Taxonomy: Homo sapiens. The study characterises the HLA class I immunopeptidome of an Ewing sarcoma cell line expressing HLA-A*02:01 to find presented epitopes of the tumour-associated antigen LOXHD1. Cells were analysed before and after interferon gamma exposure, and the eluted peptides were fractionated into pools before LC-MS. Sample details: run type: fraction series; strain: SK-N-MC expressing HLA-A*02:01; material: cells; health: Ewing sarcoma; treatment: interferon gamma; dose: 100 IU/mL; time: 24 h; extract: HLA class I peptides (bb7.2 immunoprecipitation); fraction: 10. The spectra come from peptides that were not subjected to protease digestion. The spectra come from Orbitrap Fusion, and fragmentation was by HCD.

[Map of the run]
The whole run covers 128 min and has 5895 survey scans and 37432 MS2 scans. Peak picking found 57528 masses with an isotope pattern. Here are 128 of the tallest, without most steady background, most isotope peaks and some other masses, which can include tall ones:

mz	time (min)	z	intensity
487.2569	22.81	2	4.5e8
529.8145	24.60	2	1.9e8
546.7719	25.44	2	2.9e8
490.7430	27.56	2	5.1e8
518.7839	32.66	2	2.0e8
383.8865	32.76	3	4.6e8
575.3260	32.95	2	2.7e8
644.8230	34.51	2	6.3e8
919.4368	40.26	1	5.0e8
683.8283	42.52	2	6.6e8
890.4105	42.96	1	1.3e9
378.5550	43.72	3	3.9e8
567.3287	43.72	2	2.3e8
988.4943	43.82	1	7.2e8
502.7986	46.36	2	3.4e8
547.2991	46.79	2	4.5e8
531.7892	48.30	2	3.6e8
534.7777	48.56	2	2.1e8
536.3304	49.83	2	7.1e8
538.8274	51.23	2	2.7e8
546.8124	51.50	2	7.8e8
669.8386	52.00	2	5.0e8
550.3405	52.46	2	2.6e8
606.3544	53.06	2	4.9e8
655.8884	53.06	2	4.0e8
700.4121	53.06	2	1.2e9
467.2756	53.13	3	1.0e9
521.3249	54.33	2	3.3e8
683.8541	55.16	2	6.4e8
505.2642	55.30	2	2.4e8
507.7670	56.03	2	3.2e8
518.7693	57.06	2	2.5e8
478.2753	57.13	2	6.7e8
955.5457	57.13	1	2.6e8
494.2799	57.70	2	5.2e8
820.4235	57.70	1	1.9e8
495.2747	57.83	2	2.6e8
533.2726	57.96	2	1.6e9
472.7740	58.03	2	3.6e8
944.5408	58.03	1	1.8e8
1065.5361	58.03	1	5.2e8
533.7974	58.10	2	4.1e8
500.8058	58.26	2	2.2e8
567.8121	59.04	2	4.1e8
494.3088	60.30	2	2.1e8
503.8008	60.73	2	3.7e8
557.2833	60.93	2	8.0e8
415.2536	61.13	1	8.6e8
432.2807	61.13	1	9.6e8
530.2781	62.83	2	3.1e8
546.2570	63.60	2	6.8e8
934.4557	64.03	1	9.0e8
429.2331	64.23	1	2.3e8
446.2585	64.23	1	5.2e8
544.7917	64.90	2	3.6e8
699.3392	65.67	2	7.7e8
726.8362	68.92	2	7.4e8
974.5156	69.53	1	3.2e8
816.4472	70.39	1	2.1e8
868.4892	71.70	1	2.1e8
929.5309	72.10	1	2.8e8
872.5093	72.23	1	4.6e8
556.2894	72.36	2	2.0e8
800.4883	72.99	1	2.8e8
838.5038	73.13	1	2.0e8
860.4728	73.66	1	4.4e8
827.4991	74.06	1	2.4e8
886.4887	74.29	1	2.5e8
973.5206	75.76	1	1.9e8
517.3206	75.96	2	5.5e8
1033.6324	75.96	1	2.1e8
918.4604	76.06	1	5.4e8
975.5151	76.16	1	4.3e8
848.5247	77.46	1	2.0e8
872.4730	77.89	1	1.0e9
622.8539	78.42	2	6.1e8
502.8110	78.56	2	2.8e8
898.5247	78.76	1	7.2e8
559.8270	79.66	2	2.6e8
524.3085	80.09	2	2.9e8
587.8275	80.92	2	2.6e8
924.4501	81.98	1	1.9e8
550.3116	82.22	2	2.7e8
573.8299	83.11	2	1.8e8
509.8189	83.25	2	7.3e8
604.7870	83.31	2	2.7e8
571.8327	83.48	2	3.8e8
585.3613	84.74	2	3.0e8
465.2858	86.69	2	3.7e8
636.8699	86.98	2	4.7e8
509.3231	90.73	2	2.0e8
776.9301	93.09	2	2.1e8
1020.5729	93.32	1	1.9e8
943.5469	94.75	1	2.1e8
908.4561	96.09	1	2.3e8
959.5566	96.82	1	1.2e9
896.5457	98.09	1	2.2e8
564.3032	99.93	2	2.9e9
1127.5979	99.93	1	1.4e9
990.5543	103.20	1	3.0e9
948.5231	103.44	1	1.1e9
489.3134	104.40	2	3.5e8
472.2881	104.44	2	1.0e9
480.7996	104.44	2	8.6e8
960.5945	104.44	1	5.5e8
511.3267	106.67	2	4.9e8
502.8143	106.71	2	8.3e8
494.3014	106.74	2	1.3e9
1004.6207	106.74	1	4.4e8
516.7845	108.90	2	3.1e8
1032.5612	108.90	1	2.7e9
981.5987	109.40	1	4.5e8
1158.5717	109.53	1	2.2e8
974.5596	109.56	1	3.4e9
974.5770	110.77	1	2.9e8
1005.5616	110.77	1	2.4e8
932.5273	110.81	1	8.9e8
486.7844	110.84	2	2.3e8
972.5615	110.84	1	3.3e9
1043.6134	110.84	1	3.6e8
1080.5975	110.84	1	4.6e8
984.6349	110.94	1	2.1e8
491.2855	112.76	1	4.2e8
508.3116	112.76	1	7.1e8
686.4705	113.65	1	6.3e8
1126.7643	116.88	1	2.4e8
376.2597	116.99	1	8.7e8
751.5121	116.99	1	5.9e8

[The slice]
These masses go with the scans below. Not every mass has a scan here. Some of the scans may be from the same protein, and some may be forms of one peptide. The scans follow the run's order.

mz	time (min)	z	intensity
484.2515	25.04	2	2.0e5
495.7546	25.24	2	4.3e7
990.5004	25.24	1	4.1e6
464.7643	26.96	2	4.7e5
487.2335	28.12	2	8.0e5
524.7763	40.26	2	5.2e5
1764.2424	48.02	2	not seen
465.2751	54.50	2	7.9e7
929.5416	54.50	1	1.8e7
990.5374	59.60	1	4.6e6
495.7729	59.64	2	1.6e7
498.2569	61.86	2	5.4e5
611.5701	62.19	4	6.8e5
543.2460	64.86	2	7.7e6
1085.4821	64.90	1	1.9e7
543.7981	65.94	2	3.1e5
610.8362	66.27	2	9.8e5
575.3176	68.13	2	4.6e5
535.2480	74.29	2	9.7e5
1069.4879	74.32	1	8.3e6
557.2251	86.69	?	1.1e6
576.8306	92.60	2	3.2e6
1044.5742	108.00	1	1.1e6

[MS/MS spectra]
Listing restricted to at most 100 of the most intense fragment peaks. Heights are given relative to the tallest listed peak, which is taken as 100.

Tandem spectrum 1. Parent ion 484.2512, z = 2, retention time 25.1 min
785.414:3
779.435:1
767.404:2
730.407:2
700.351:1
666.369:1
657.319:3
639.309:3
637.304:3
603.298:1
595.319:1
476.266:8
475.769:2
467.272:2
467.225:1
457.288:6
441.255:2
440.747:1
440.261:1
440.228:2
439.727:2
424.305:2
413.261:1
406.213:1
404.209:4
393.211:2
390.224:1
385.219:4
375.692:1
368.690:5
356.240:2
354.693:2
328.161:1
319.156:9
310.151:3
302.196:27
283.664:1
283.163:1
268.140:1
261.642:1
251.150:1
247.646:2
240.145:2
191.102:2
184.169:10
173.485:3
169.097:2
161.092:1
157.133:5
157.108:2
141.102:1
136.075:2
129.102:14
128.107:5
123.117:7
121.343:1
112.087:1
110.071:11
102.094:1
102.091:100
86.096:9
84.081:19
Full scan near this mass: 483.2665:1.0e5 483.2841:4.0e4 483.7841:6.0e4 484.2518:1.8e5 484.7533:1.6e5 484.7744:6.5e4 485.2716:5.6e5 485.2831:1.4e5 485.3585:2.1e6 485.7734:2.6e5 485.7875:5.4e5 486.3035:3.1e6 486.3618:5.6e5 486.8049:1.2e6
Fragment ions: 161.09 = y2+ +AA; 385.22 = b3+ +RLD; 261.64 = b4++ +H; 637.30 = b5+ +D; 319.16 = b5++; 368.69 = b6++ +V; 404.21 = b7++ +A; 439.73 = b8++ +A; 310.15 = b5-H2O++; 86.10 = L/I immonium; 110.07 = H immonium; 112.09 = R-NH3 immonium; 440.23 = b8++ M+1
Putative peptide: RLDHDVAAA
Assignment confidence: very strong, 99%
Alternative assignments: none

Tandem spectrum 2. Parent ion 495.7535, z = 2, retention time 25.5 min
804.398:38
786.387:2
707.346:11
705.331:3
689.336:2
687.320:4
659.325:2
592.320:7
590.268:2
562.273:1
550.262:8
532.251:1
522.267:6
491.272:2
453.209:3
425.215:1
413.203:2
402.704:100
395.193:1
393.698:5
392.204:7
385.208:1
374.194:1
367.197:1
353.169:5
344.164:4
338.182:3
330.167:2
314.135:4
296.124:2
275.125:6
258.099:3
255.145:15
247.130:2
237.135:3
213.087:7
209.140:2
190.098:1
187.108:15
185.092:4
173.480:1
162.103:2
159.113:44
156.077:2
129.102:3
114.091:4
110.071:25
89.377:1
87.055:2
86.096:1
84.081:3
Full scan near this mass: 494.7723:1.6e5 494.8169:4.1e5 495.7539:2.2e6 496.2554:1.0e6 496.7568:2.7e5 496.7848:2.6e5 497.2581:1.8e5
Fragment ions: 255.15 = y2+ +HV; 392.20 = y3+ +H; 491.27 = y4+ +V; 592.32 = y5+ +T; 707.35 = y6+ +D; 804.40 = y7+ +P; 402.70 = y7++; 187.11 = b2+ +SV; 237.14 = y2-H2O+; 374.19 = y3-H2O+; 689.34 = y6-H2O+; 786.39 = y7-H2O+; 393.70 = y7-H2O++; 159.11 = a2+; 185.09 = internal PD-CO; 213.09 = internal PD; 247.13 = internal HH-CO; 275.13 = internal HH; 296.12 = internal PDT-H2O; 314.14 = internal PDT; 338.18 = internal TVH; 413.20 = internal VPDT; 453.21 = internal DTVH; 550.26 = internal PDTVH; 687.32 = internal PDTVHH; 110.07 = H immonium
Putative peptide: SVPDTVHHV
Assignment confidence: very strong, 99%
Alternative assignments: none

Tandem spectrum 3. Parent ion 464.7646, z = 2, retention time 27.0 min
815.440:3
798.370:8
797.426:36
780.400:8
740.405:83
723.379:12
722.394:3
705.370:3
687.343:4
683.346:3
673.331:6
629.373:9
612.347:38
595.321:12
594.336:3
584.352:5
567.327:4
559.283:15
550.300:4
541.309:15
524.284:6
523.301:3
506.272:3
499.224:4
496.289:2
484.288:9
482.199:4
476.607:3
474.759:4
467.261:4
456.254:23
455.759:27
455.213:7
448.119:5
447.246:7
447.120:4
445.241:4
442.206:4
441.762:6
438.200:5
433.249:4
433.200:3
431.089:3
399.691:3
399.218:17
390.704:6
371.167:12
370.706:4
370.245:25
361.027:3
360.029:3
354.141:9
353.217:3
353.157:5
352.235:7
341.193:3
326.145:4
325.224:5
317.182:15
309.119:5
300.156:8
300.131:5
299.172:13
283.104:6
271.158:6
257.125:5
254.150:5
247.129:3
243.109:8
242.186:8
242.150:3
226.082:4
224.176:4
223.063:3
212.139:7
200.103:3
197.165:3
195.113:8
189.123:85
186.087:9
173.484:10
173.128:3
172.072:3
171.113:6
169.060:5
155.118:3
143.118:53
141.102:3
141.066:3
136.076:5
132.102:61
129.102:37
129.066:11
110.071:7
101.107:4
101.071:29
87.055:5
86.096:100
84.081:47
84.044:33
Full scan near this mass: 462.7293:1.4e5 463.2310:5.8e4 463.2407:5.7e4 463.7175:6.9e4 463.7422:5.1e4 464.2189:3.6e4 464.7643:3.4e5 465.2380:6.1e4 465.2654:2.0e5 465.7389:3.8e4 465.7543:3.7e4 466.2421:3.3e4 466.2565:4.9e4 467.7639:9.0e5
Fragment ions: 132.10 = y1+ +I; 189.12 = y2+ +G; 317.18 = y3+ +Q; 445.24 = y5+ +GA; 559.28 = y6+ +N; 687.34 = y7+ +Q; 242.19 = b2+ +KI; 370.25 = b3+ +Q; 484.29 = b4+ +N; 541.31 = b5+ +G; 271.16 = b5++; 612.35 = b6+ +A; 740.41 = b7+ +Q; 370.71 = b7++; 797.43 = b8+ +G; 399.22 = b8++; 171.11 = y2-H2O+; 299.17 = y3-H2O+; 300.16 = y3-NH3+; 224.18 = b2-H2O+; 352.24 = b3-H2O+; 353.22 = b3-NH3+; 467.26 = b4-NH3+; 523.30 = b5-H2O+; 524.28 = b5-NH3+; 594.34 = b6-H2O+; 595.32 = b6-NH3+; 722.39 = b7-H2O+; 723.38 = b7-NH3+; 780.40 = b8-NH3+; 390.70 = b8-NH3++; 101.11 = a1+; 584.35 = a6+; 455.76 = prec-H2O++; 456.25 = prec-NH3++; 129.07 = internal GA; 172.07 = internal NG; 186.09 = internal QG; 200.10 = internal AQ; 242.15 = internal IQ; 243.11 = internal QN; 257.13 = internal GAQ; 300.13 = internal QNG; 371.17 = internal QNGA; 84.04 = Q-NH3 immonium; 84.08 = K-NH3 immonium; 86.10 = L/I immonium; 87.06 = N immonium; 101.07 = Q immonium
Putative peptide: KIQNGAQGI
Assignment confidence: very strong, 99%
Alternative assignments: none

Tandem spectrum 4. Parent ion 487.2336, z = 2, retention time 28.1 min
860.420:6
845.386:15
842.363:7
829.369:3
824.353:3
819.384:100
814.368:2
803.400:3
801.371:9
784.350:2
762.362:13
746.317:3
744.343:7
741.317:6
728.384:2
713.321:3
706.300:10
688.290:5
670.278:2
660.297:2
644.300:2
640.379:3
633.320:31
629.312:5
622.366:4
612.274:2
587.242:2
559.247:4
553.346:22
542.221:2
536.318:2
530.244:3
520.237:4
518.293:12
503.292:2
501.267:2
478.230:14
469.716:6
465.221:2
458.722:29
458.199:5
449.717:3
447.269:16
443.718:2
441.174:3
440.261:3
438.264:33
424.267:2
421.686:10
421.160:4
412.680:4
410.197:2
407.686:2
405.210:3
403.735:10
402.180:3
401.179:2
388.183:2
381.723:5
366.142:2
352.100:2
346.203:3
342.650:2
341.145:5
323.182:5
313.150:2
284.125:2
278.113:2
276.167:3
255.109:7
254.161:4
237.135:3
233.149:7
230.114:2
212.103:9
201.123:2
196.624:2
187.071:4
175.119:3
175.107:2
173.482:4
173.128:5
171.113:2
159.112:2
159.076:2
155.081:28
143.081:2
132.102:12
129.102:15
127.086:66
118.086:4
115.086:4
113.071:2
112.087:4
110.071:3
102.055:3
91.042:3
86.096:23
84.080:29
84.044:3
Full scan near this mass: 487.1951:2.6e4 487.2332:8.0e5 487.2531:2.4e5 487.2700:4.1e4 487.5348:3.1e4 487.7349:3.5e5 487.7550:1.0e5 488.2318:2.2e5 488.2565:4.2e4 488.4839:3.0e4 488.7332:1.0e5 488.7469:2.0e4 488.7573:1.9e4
Fragment ions: 132.10 = y1+ +L; 233.15 = y2+ +T; 518.29 = y4+ +RE; 633.32 = y5+ +D; 762.36 = y6+ +E; 819.38 = y7+ +G; 410.20 = y7++; 458.72 = y8++ +P; 155.08 = b2+ +GP; 212.10 = b3+ +G; 341.15 = b4+ +E; 612.27 = b6+ +DR; 741.32 = b7+ +E; 842.36 = b8+ +T; 421.69 = b8++; 501.27 = y4-NH3+; 801.37 = y7-H2O+; 449.72 = y8-H2O++; 824.35 = b8-H2O+; 412.68 = b8-H2O++; 127.09 = a2+; 313.15 = a4+; 713.32 = a7+; 814.37 = a8+; 478.23 = prec-H2O++; 159.08 = internal GE-CO; 187.07 = internal GE; 284.13 = internal PGE; 401.18 = internal EDR; 458.20 = internal GEDR; 84.04 = E-H2O immonium; 86.10 = L/I immonium; 102.06 = E immonium; 112.09 = R-NH3 immonium
Putative peptide: GPGEDRETL
Assignment confidence: very strong, 99%
Alternative assignments: none

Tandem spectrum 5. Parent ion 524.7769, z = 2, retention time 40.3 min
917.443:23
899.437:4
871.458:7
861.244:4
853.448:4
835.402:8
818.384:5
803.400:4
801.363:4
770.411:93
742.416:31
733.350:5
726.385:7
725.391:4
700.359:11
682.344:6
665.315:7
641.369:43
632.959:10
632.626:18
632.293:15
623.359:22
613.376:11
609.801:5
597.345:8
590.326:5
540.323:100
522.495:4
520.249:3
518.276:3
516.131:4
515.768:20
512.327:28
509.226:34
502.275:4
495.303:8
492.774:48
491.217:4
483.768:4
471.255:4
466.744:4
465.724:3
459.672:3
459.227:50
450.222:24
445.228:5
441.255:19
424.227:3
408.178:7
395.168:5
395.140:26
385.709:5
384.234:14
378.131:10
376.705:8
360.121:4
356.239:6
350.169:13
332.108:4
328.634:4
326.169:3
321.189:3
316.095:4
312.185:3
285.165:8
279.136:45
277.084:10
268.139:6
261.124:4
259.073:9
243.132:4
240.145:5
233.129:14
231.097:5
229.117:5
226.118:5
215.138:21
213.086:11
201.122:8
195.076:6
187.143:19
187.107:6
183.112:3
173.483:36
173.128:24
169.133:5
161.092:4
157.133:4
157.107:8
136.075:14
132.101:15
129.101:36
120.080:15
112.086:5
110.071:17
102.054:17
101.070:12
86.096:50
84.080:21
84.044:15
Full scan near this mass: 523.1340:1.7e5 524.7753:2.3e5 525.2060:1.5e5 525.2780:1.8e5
Fragment ions: 132.10 = y1+ +L; 279.14 = y2+ +M(+15.99); 408.18 = y3+ +E; 509.23 = y4+ +T; 665.32 = y6+ +GV; 285.17 = b2+ +RQ; 384.23 = b3+ +V; 441.26 = b4+ +G; 540.32 = b5+ +V; 641.37 = b6+ +T; 321.19 = b6++; 770.41 = b7+ +E; 385.71 = b7++; 917.44 = b8+ +M(+15.99); 459.23 = b8++; 215.14 = y2-CH4SO+; 261.12 = y2-H2O+; 445.23 = y4-CH4SO+; 491.22 = y4-H2O+; 268.14 = b2-NH3+; 424.23 = b4-NH3+; 623.36 = b6-H2O+; 312.19 = b6-H2O++; 376.71 = b7-H2O++; 853.45 = b8-CH4SO+; 899.44 = b8-H2O+; 450.22 = b8-H2O++; 356.24 = a3+; 512.33 = a5+; 613.38 = a6+; 742.42 = a7+; 492.77 = prec-CH4SO++; 515.77 = prec-H2O++; 173.13 = internal VT-CO; 183.11 = internal VT-H2O; 201.12 = internal VT; 213.09 = internal TE-H2O; 231.10 = internal TE; 259.07 = internal EM(+15.99)-H2O; 277.08 = internal EM(+15.99); 360.12 = internal TEM(+15.99)-H2O; 378.13 = internal TEM(+15.99); 84.04 = E-H2O immonium; 86.10 = L/I immonium; 101.07 = Q immonium; 102.05 = E immonium; 112.09 = R-NH3 immonium
Putative peptide: RQVGVTEM(+15.99)L
Assignment confidence: very strong, 99%
Alternative assignments: none

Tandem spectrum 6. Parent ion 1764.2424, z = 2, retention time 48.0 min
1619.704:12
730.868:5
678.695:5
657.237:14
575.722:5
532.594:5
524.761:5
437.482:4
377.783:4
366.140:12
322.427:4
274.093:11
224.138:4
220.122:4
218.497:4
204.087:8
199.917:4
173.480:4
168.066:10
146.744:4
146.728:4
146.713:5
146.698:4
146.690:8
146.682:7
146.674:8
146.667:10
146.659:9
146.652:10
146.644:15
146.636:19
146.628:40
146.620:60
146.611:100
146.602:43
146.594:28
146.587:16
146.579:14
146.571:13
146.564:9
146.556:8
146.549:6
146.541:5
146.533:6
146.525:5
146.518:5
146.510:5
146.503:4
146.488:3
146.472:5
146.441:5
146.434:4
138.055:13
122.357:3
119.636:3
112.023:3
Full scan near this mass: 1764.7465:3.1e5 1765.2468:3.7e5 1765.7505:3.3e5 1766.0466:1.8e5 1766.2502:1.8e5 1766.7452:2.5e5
Fragment ions: none
Putative peptide: none found

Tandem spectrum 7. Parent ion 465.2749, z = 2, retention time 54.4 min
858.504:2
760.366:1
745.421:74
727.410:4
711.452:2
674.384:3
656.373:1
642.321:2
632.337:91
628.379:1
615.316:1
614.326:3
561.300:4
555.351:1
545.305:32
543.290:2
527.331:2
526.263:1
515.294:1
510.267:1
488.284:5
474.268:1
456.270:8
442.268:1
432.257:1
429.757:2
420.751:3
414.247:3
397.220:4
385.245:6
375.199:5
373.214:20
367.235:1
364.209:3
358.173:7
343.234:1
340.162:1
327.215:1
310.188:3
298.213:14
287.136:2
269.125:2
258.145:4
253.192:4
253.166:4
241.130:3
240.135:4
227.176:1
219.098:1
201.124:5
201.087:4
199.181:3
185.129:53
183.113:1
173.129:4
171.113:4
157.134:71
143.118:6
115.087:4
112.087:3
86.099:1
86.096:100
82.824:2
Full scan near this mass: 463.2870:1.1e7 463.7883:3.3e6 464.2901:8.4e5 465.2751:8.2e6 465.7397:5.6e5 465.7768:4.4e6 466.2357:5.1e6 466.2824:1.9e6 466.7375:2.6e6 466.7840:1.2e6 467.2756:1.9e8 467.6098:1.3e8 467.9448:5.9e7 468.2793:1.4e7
Fragment ions: 219.10 = y2+ +EA; 375.20 = y3+ +R; 488.28 = y4+ +L; 545.31 = y5+ +G; 632.34 = y6+ +S; 745.42 = y7+ +L; 373.21 = y7++; 858.50 = y8+ +L; 429.76 = y8++; 185.13 = b2+ +AL; 298.21 = b3+ +L; 385.25 = b4+ +S; 442.27 = b5+ +G; 555.35 = b6+ +L; 711.45 = b7+ +R; 420.75 = b8++ +E; 201.09 = y2-H2O+; 358.17 = y3-NH3+; 614.33 = y6-H2O+; 615.32 = y6-NH3+; 727.41 = y7-H2O+; 364.21 = y7-H2O++; 367.24 = b4-H2O+; 157.13 = a2+; 456.27 = prec-H2O++; 143.12 = internal GL-CO; 171.11 = internal GL; 173.13 = internal LS-CO; 183.11 = internal LS-H2O; 199.18 = internal LL-CO; 201.12 = internal LS; 227.18 = internal LL; 240.14 = internal LSG-H2O; 258.15 = internal LSG; 327.22 = internal GLR; 414.25 = internal SGLR; 86.10 = L/I immonium; 112.09 = R-NH3 immonium
Putative peptide: ALLSGLREA
Assignment confidence: very strong, 99%
Alternative assignments: none

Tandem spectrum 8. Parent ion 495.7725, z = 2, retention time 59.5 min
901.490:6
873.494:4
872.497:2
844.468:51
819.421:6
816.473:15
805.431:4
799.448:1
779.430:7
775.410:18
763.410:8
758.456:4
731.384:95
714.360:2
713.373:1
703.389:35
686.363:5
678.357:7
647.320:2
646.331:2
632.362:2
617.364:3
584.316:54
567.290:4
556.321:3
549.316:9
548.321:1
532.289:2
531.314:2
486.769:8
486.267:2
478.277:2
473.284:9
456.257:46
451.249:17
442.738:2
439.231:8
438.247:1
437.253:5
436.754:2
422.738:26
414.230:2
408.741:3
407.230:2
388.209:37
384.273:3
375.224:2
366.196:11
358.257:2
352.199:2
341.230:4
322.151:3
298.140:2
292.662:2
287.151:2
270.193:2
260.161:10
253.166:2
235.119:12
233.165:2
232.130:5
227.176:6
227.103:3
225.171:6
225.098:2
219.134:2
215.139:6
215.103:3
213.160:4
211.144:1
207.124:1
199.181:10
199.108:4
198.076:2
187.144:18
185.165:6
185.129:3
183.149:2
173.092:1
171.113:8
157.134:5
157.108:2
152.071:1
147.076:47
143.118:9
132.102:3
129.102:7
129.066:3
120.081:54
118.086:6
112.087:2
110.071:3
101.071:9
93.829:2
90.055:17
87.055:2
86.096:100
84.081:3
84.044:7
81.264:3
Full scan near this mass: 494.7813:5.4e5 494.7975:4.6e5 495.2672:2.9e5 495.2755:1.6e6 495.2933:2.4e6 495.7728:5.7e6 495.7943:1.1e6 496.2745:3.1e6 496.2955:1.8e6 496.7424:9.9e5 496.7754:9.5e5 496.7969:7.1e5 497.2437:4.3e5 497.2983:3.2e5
Fragment ions: 90.06 = y1+ +A; 147.08 = y2+ +G; 260.16 = y3+ +L; 407.23 = y4+ +F; 270.19 = b2+ +RI; 341.23 = b3+ +A; 456.26 = b4+ +D; 584.32 = b5+ +Q; 292.66 = b5++; 731.38 = b6+ +F; 366.20 = b6++; 844.47 = b7+ +L; 422.74 = b7++; 901.49 = b8+ +G; 451.25 = b8++; 129.07 = y2-H2O+; 253.17 = b2-NH3+; 438.25 = b4-H2O+; 439.23 = b4-NH3+; 567.29 = b5-NH3+; 713.37 = b6-H2O+; 714.36 = b6-NH3+; 442.74 = b8-NH3++; 556.32 = a5+; 703.39 = a6+; 816.47 = a7+; 873.49 = a8+; 486.77 = prec-H2O++; 143.12 = internal LG-CO; 157.13 = internal IA-CO; 171.11 = internal LG; 185.13 = internal IA; 84.04 = Q-NH3 immonium; 86.10 = L/I immonium; 101.07 = Q immonium; 112.09 = R-NH3 immonium; 120.08 = F immonium
Putative peptide: RIADQFLGA
Assignment confidence: very strong, 99%
Alternative assignments: none
Probably co-isolated: ILPHSPINV (2+, m/z 495.29): 118.09 = y1+; 227.18 = b2+; 232.13 = y2+; 548.32 = b5+; 758.46 = b7+; 763.41 = y7+; 872.50 = b8+

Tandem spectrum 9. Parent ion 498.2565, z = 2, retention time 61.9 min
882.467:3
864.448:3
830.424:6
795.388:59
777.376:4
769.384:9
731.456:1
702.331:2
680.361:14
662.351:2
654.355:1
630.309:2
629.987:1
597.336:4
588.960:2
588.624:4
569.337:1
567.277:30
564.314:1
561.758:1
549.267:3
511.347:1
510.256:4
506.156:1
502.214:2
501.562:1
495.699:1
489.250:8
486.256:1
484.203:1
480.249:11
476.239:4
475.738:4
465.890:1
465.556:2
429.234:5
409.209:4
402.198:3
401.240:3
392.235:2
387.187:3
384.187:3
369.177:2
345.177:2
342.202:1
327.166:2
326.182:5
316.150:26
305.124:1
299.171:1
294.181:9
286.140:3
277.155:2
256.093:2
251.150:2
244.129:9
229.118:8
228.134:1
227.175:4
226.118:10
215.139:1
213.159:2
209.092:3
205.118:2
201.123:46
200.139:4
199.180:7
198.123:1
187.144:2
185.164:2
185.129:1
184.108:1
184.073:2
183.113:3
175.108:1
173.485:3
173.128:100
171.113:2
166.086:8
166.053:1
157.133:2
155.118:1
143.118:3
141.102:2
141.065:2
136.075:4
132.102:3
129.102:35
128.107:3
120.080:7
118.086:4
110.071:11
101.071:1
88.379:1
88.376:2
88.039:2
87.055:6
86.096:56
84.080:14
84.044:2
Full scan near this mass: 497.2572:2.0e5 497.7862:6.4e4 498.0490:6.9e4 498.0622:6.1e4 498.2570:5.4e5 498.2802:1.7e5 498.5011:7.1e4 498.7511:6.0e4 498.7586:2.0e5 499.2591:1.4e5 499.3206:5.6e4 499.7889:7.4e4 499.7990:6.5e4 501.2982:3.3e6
Fragment ions: 166.09 = y1+ +F; 294.18 = y2+ +K; 409.21 = y3+ +D; 510.26 = y4+ +T; 567.28 = y5+ +G; 680.36 = y6+ +L; 795.39 = y7+ +D; 201.12 = b2+ +SL; 316.15 = b3+ +D; 429.23 = b4+ +L; 486.26 = b5+ +G; 702.33 = b7+ +TD; 830.42 = b8+ +K; 277.16 = y2-NH3+; 549.27 = y5-H2O+; 662.35 = y6-H2O+; 777.38 = y7-H2O+; 183.11 = b2-H2O+; 173.13 = a2+; 401.24 = a4+; 489.25 = prec-H2O++; 143.12 = internal LG-CO; 171.11 = internal LG; 229.12 = internal LD; 244.13 = internal DK; 286.14 = internal DLG; 327.17 = internal TDK-H2O; 342.20 = internal LDL; 345.18 = internal TDK; 387.19 = internal DLGT; 402.20 = internal GTDK; 84.08 = K-NH3 immonium; 86.10 = L/I immonium; 88.04 = D immonium; 120.08 = F immonium
Putative peptide: SLDLGTDKF
Assignment confidence: very strong, 99%
Alternative assignments: none

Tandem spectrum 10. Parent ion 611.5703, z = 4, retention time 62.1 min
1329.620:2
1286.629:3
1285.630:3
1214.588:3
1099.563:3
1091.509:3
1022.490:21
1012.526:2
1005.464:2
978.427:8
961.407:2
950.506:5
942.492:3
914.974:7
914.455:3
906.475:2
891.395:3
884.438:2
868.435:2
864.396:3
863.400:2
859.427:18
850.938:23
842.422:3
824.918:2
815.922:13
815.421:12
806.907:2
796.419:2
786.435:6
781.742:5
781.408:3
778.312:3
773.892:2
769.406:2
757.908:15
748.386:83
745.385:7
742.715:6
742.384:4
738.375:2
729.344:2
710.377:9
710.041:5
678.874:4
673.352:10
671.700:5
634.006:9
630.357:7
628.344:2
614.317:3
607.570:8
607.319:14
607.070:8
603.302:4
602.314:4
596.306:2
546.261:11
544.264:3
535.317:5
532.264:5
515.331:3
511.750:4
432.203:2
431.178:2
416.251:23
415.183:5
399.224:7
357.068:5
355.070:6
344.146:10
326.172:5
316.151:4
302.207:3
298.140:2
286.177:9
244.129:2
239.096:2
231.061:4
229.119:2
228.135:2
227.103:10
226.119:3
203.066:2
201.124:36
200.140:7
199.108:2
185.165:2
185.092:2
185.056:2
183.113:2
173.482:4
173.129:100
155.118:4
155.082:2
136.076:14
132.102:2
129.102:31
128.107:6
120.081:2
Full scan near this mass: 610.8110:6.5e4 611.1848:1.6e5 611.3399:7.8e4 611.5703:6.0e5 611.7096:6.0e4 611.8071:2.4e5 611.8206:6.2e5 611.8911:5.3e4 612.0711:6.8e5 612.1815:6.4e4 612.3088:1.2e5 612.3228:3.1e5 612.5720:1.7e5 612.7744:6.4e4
Fragment ions: none
Putative peptide: unidentified

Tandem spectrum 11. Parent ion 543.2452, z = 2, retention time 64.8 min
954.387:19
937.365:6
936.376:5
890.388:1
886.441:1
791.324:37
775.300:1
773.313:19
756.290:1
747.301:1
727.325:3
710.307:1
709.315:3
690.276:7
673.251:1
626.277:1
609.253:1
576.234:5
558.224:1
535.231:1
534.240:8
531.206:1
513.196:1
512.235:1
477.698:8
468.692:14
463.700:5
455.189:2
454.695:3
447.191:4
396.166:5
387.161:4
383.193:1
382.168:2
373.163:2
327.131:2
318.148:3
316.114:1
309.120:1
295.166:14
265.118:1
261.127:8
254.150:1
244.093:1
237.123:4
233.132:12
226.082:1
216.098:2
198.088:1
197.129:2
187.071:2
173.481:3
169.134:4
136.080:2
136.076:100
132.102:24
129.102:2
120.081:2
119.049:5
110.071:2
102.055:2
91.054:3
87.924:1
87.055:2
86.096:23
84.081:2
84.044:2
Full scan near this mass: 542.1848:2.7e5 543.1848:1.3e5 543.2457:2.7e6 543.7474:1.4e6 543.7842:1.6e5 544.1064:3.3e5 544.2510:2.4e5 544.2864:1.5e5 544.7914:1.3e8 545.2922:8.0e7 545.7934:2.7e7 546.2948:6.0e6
Fragment ions: 132.10 = y1+ +L; 295.17 = y2+ +Y; 261.13 = b2+ +M(+15.99)L; 318.15 = b3+ +G; 447.19 = b4+ +E; 576.23 = b5+ +E; 690.28 = b6+ +N; 791.32 = b7+ +T; 954.39 = b8+ +Y; 197.13 = b2-CH4SO+; 254.15 = b3-CH4SO+; 383.19 = b4-CH4SO+; 512.24 = b5-CH4SO+; 558.22 = b5-H2O+; 626.28 = b6-CH4SO+; 673.25 = b6-NH3+; 727.33 = b7-CH4SO+; 773.31 = b7-H2O+; 890.39 = b8-CH4SO+; 936.38 = b8-H2O+; 937.37 = b8-NH3+; 233.13 = a2+; 534.24 = prec-H2O++; 187.07 = internal GE; 198.09 = internal NT-H2O; 216.10 = internal NT; 226.08 = internal EN-H2O; 237.12 = internal TY-CO; 244.09 = internal EN; 265.12 = internal TY; 316.11 = internal GEE; 84.04 = E-H2O immonium; 86.10 = L/I immonium; 87.06 = N immonium; 102.06 = E immonium; 136.08 = Y immonium
Putative peptide: M(+15.99)LGEENTYL
Assignment confidence: very strong, 99%
Alternative assignments: none

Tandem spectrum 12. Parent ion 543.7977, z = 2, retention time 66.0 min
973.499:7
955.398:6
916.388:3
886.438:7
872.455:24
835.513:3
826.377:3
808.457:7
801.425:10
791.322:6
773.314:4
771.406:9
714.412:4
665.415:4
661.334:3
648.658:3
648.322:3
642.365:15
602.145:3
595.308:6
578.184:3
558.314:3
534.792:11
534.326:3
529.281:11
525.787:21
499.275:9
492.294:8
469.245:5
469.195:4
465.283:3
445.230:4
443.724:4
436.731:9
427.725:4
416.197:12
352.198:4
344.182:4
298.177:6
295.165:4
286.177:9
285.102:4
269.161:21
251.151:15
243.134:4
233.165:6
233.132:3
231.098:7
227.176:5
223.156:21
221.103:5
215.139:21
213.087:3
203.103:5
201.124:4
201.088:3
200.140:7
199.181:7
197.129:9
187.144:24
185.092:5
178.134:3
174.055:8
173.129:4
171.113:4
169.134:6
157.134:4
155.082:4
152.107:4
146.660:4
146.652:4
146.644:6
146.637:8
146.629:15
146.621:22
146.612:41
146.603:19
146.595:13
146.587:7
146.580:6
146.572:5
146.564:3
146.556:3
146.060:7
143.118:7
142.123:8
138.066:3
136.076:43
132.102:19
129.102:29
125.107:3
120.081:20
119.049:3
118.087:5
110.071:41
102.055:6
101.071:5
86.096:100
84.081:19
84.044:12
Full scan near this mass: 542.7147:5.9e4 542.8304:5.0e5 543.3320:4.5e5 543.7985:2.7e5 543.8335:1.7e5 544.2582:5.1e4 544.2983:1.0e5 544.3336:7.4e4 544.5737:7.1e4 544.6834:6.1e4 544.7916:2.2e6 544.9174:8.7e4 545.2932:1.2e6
Fragment ions: 132.10 = y1+ +I; 269.16 = y2+ +H; 416.20 = y3+ +M(+15.99); 529.28 = y4+ +I; 642.37 = y5+ +L; 771.41 = y6+ +E; 872.46 = y7+ +T; 436.73 = y7++; 973.50 = y8+ +T; 215.14 = b2+ +LT; 445.23 = b4+ +TE; 558.31 = b5+ +L; 251.15 = y2-H2O+; 352.20 = y3-CH4SO+; 465.28 = y4-CH4SO+; 808.46 = y7-CH4SO+; 427.73 = y7-H2O++; 197.13 = b2-H2O+; 298.18 = b3-H2O+; 469.25 = b8-H2O++; 187.14 = a2+; 534.79 = prec-H2O++; 344.18 = internal TEL; 84.04 = E-H2O immonium; 86.10 = L/I immonium; 102.06 = E immonium; 110.07 = H immonium
Putative peptide: LTTELIM(+15.99)HI
Assignment confidence: very strong, 99%
Alternative assignments: none

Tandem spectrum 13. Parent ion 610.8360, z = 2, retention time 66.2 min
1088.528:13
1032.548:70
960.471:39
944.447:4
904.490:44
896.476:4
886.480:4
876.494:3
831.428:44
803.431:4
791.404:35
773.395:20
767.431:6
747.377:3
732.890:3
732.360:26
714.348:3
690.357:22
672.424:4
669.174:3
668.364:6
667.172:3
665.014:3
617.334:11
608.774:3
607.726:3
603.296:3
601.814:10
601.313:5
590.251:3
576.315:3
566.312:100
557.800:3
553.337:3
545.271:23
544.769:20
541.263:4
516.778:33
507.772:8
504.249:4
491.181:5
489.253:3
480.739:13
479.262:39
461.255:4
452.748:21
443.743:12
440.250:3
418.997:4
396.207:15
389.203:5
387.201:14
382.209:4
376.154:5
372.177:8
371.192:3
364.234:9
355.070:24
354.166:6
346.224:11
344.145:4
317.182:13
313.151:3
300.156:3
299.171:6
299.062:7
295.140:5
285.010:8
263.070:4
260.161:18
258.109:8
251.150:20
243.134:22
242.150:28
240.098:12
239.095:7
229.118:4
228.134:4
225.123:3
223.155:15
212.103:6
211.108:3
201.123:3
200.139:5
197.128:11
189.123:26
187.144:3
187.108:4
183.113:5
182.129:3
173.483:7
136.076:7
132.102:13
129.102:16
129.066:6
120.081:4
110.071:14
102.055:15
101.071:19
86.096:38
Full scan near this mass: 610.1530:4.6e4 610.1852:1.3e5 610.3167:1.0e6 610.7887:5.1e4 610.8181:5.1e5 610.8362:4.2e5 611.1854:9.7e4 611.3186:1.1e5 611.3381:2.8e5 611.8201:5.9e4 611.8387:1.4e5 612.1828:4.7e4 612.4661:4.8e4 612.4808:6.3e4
Fragment ions: 189.12 = y2+ +VA; 317.18 = y3+ +Q; 251.15 = b2+ +HL; 364.23 = b3+ +I; 479.26 = b4+ +D; 576.32 = b5+ +P; 690.36 = b6+ +N; 791.40 = b7+ +T; 396.21 = b7++; 904.49 = b8+ +L; 452.75 = b8++; 1032.55 = b9+ +Q; 516.78 = b9++; 566.31 = b10++ +V; 299.17 = y3-H2O+; 300.16 = y3-NH3+; 346.22 = b3-H2O+; 461.26 = b4-H2O+; 773.40 = b7-H2O+; 387.20 = b7-H2O++; 886.48 = b8-H2O+; 443.74 = b8-H2O++; 507.77 = b9-H2O++; 557.80 = b10-NH3++; 223.16 = a2+; 876.49 = a8+; 200.14 = internal QV-CO; 201.12 = internal ID-CO; 212.10 = internal PN; 228.13 = internal QV; 229.12 = internal ID; 242.15 = internal LQ; 295.14 = internal PNT-H2O; 313.15 = internal PNT; 86.10 = L/I immonium; 101.07 = Q immonium; 110.07 = H immonium
Putative peptide: HLIDPNTLQVA
Assignment confidence: very strong, 99%
Alternative assignments: none
Probably co-isolated: KLM(+15.99)DLDVEQL (2+, m/z 610.32): 132.10 = y1+; 260.16 = y2+; 389.20 = y3+; 504.25 = b4+; 603.30 = y5+; 617.33 = b5+; 732.36 = b6+; 831.43 = b7+; 960.47 = b8+; 1088.53 = b9+

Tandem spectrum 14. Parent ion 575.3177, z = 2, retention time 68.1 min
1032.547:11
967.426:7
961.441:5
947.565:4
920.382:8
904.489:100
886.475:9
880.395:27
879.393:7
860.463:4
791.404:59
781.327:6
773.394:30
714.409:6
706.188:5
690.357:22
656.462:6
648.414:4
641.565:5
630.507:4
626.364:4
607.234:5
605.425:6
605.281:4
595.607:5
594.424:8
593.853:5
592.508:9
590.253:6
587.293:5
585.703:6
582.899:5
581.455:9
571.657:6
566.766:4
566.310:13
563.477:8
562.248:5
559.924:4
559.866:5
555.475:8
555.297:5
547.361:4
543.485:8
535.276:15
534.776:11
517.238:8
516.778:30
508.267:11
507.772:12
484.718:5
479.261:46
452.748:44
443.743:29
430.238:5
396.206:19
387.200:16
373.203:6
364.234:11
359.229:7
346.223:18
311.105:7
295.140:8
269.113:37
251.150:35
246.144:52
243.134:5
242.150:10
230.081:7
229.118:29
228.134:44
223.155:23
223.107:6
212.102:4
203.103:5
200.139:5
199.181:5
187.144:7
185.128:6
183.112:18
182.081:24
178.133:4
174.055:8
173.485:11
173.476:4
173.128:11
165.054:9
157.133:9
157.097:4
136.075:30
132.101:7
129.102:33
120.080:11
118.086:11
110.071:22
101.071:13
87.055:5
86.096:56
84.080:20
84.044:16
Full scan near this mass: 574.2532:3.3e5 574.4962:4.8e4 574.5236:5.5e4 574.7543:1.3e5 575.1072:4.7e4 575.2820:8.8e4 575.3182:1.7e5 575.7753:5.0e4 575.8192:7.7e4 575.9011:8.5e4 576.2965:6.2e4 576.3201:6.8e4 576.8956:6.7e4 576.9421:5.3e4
Compared with scan 13, this peptide measures about 71.04 Da lighter. Shared peaks include that scan's b4+, b6+, b7+, b7++, b8+, b8++, b9+ and b9++. Moved by the same mass: that scan's y2+ to 118.09 (y1+ here), y3+ to 246.14 (y2+ here).
Fragment ions: 118.09 = y1+ +V; 246.14 = y2+ +Q; 359.23 = y3+ +L; 251.15 = b2+ +HL; 364.23 = b3+ +I; 479.26 = b4+ +D; 690.36 = b6+ +PN; 791.40 = b7+ +T; 396.21 = b7++; 904.49 = b8+ +L; 452.75 = b8++; 1032.55 = b9+ +Q; 516.78 = b9++; 228.13 = y2-H2O+; 229.12 = y2-NH3+; 346.22 = b3-H2O+; 773.39 = b7-H2O+; 387.20 = b7-H2O++; 886.48 = b8-H2O+; 443.74 = b8-H2O++; 507.77 = b9-H2O++; 508.27 = b9-NH3++; 223.16 = a2+; 566.31 = prec-H2O++; 212.10 = internal PN; 242.15 = internal LQ; 84.04 = Q-NH3 immonium; 86.10 = L/I immonium; 87.06 = N immonium; 101.07 = Q immonium; 110.07 = H immonium
Putative peptide: HLIDPNTLQV
Assignment confidence: very strong, 99%
Alternative assignments: none

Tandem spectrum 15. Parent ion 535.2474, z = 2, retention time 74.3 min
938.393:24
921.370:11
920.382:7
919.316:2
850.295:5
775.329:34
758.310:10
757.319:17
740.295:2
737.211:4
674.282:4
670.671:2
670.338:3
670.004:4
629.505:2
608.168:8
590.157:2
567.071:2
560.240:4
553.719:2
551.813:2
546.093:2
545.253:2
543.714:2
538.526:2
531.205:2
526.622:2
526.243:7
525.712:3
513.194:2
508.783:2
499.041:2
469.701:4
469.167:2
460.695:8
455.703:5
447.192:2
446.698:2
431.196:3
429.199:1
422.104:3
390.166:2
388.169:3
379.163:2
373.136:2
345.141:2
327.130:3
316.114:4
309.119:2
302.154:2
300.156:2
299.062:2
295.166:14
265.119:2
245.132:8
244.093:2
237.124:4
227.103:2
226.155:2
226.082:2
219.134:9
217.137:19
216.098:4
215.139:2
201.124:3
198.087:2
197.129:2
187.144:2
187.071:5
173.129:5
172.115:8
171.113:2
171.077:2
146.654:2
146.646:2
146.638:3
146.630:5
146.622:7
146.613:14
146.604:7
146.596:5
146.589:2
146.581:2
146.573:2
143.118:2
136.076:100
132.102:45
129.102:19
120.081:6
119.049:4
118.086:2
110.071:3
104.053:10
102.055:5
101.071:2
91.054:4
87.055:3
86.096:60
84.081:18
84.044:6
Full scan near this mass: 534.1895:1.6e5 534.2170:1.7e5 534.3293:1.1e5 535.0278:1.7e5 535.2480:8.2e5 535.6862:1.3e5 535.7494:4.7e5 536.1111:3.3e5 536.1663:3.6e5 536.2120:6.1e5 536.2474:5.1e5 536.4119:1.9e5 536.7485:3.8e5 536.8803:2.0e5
Relative to scan 11, the neutral mass is about 16.00 Da lighter. Recurring here: that scan's y1+ and y2+. Moved by the same mass: scan 11's b2+ to 245.13, b3+ to 302.15, b4+ to 431.20, b5+ to 560.24, b6+ to 674.28.
Fragment ions: 132.10 = y1+ +L; 295.17 = y2+ +Y; 245.13 = b2+ +ML; 302.15 = b3+ +G; 431.20 = b4+ +E; 560.24 = b5+ +E; 674.28 = b6+ +N; 775.33 = b7+ +T; 938.39 = b8+ +Y; 757.32 = b7-H2O+; 758.31 = b7-NH3+; 920.38 = b8-H2O+; 921.37 = b8-NH3+; 217.14 = a2+; 526.24 = prec-H2O++; 143.12 = internal LG-CO; 171.11 = internal LG; 187.07 = internal GE; 198.09 = internal NT-H2O; 216.10 = internal NT; 226.08 = internal EN-H2O; 237.12 = internal TY-CO; 244.09 = internal EN; 265.12 = internal TY; 300.16 = internal LGE; 316.11 = internal GEE; 327.13 = internal ENT-H2O; 345.14 = internal ENT; 373.14 = internal EEN; 379.16 = internal NTY; 429.20 = internal LGEE; 84.04 = E-H2O immonium; 86.10 = L/I immonium; 87.06 = N immonium; 102.06 = E immonium; 104.05 = M immonium; 136.08 = Y immonium
Putative peptide: MLGEENTYL
Assignment confidence: very strong, 99%
Alternative assignments: none

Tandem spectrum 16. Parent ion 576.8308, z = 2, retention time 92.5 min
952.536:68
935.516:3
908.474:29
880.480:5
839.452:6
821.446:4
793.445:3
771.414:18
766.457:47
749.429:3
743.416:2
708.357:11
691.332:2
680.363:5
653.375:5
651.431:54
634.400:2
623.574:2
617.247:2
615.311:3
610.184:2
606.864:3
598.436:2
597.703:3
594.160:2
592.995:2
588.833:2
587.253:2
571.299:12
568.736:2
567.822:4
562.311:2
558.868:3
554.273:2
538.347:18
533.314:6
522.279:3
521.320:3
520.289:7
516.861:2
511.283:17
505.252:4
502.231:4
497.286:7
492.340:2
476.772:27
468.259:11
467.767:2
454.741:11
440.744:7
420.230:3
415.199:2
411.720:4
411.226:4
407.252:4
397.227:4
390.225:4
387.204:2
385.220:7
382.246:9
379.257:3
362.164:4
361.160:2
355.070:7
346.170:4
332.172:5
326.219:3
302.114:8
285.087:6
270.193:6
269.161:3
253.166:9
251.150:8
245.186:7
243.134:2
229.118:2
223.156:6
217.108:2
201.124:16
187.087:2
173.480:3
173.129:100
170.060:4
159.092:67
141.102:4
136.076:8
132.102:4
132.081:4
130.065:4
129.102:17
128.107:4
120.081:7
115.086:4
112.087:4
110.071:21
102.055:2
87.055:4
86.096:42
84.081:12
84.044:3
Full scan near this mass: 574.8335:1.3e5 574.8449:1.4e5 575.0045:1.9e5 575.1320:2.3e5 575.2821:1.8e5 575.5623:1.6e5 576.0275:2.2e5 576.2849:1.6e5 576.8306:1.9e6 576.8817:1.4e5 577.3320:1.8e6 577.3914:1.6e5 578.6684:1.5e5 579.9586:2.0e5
Fragment ions: 132.10 = y1+ +L; 245.19 = y2+ +L; 382.25 = y3+ +H; 538.35 = y4+ +R; 651.43 = y5+ +L; 326.22 = y5++; 766.46 = y6+ +D; 952.54 = y7+ +W; 476.77 = y7++; 533.31 = y8++ +L; 201.12 = b2+ +SL; 387.20 = b3+ +W; 502.23 = b4+ +D; 615.31 = b5+ +L; 771.41 = b6+ +R; 908.47 = b7+ +H; 454.74 = b7++; 511.28 = b8++ +L; 521.32 = y4-NH3+; 634.40 = y5-NH3+; 749.43 = y6-NH3+; 935.52 = y7-NH3+; 467.77 = y7-H2O++; 468.26 = y7-NH3++; 173.13 = a2+; 743.42 = a6+; 880.48 = a7+; 567.82 = prec-H2O++; 223.16 = internal HL-CO; 229.12 = internal DL; 251.15 = internal HL; 270.19 = internal LR; 302.11 = internal WD; 385.22 = internal DLR; 407.25 = internal LRH; 415.20 = internal LWD; 522.28 = internal DLRH; 571.30 = internal WDLR; 86.10 = L/I immonium; 110.07 = H immonium; 112.09 = R-NH3 immonium; 159.09 = W immonium
Putative peptide: SLWDLRHLL
Assignment confidence: very strong, 99%
Alternative assignments: none

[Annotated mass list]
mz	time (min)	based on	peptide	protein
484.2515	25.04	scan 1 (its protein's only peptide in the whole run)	RLDHDVAAA	BLOC1S3 (rests on one peptide)
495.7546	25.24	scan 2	SVPDTVHHV	DDX1
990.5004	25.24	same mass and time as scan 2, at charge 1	SVPDTVHHV	DDX1
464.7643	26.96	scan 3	KIQNGAQGI	HNRNPH1
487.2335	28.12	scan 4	GPGEDRETL	PPP1R15A
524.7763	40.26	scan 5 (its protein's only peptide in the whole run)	RQVGVTEM(+15.99)L	TPGS1 (rests on one peptide)
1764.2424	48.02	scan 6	unknown	-
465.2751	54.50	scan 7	ALLSGLREA	KDM1A
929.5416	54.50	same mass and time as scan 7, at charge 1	ALLSGLREA	KDM1A
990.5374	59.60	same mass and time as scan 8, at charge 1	RIADQFLGA	KDM1A
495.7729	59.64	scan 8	RIADQFLGA	KDM1A
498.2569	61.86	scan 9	SLDLGTDKF	DDX1
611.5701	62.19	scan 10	unknown	-
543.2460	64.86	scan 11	M(+15.99)LGEENTYL	SLC25A3
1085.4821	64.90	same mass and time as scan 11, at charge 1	M(+15.99)LGEENTYL	SLC25A3
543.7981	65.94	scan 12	LTTELIM(+15.99)HI	MX2
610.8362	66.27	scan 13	HLIDPNTLQVA	NMD3
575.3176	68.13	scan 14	HLIDPNTLQV	NMD3
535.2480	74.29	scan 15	MLGEENTYL	SLC25A3
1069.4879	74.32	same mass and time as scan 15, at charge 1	MLGEENTYL	SLC25A3
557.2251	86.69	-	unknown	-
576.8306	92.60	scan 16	SLWDLRHLL	STEAP2
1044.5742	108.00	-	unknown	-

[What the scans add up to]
- Scans 2 and 9: 2 peptides of ATP-dependent RNA helicase DDX1 (DDX1, Q92499). These scans cover residues 155-163 and 436-444 of its 740 residues.
- Scans 7 and 8: 2 peptides of Lysine-specific histone demethylase 1A (KDM1A, O60341). These scans cover residues 814-822 and 824-832 of its 852 residues.
- Scans 13 and 14: 2 peptides of 60S ribosomal export protein NMD3 (NMD3, Q96D46). These scans cover residues 282-292 of its 503 residues.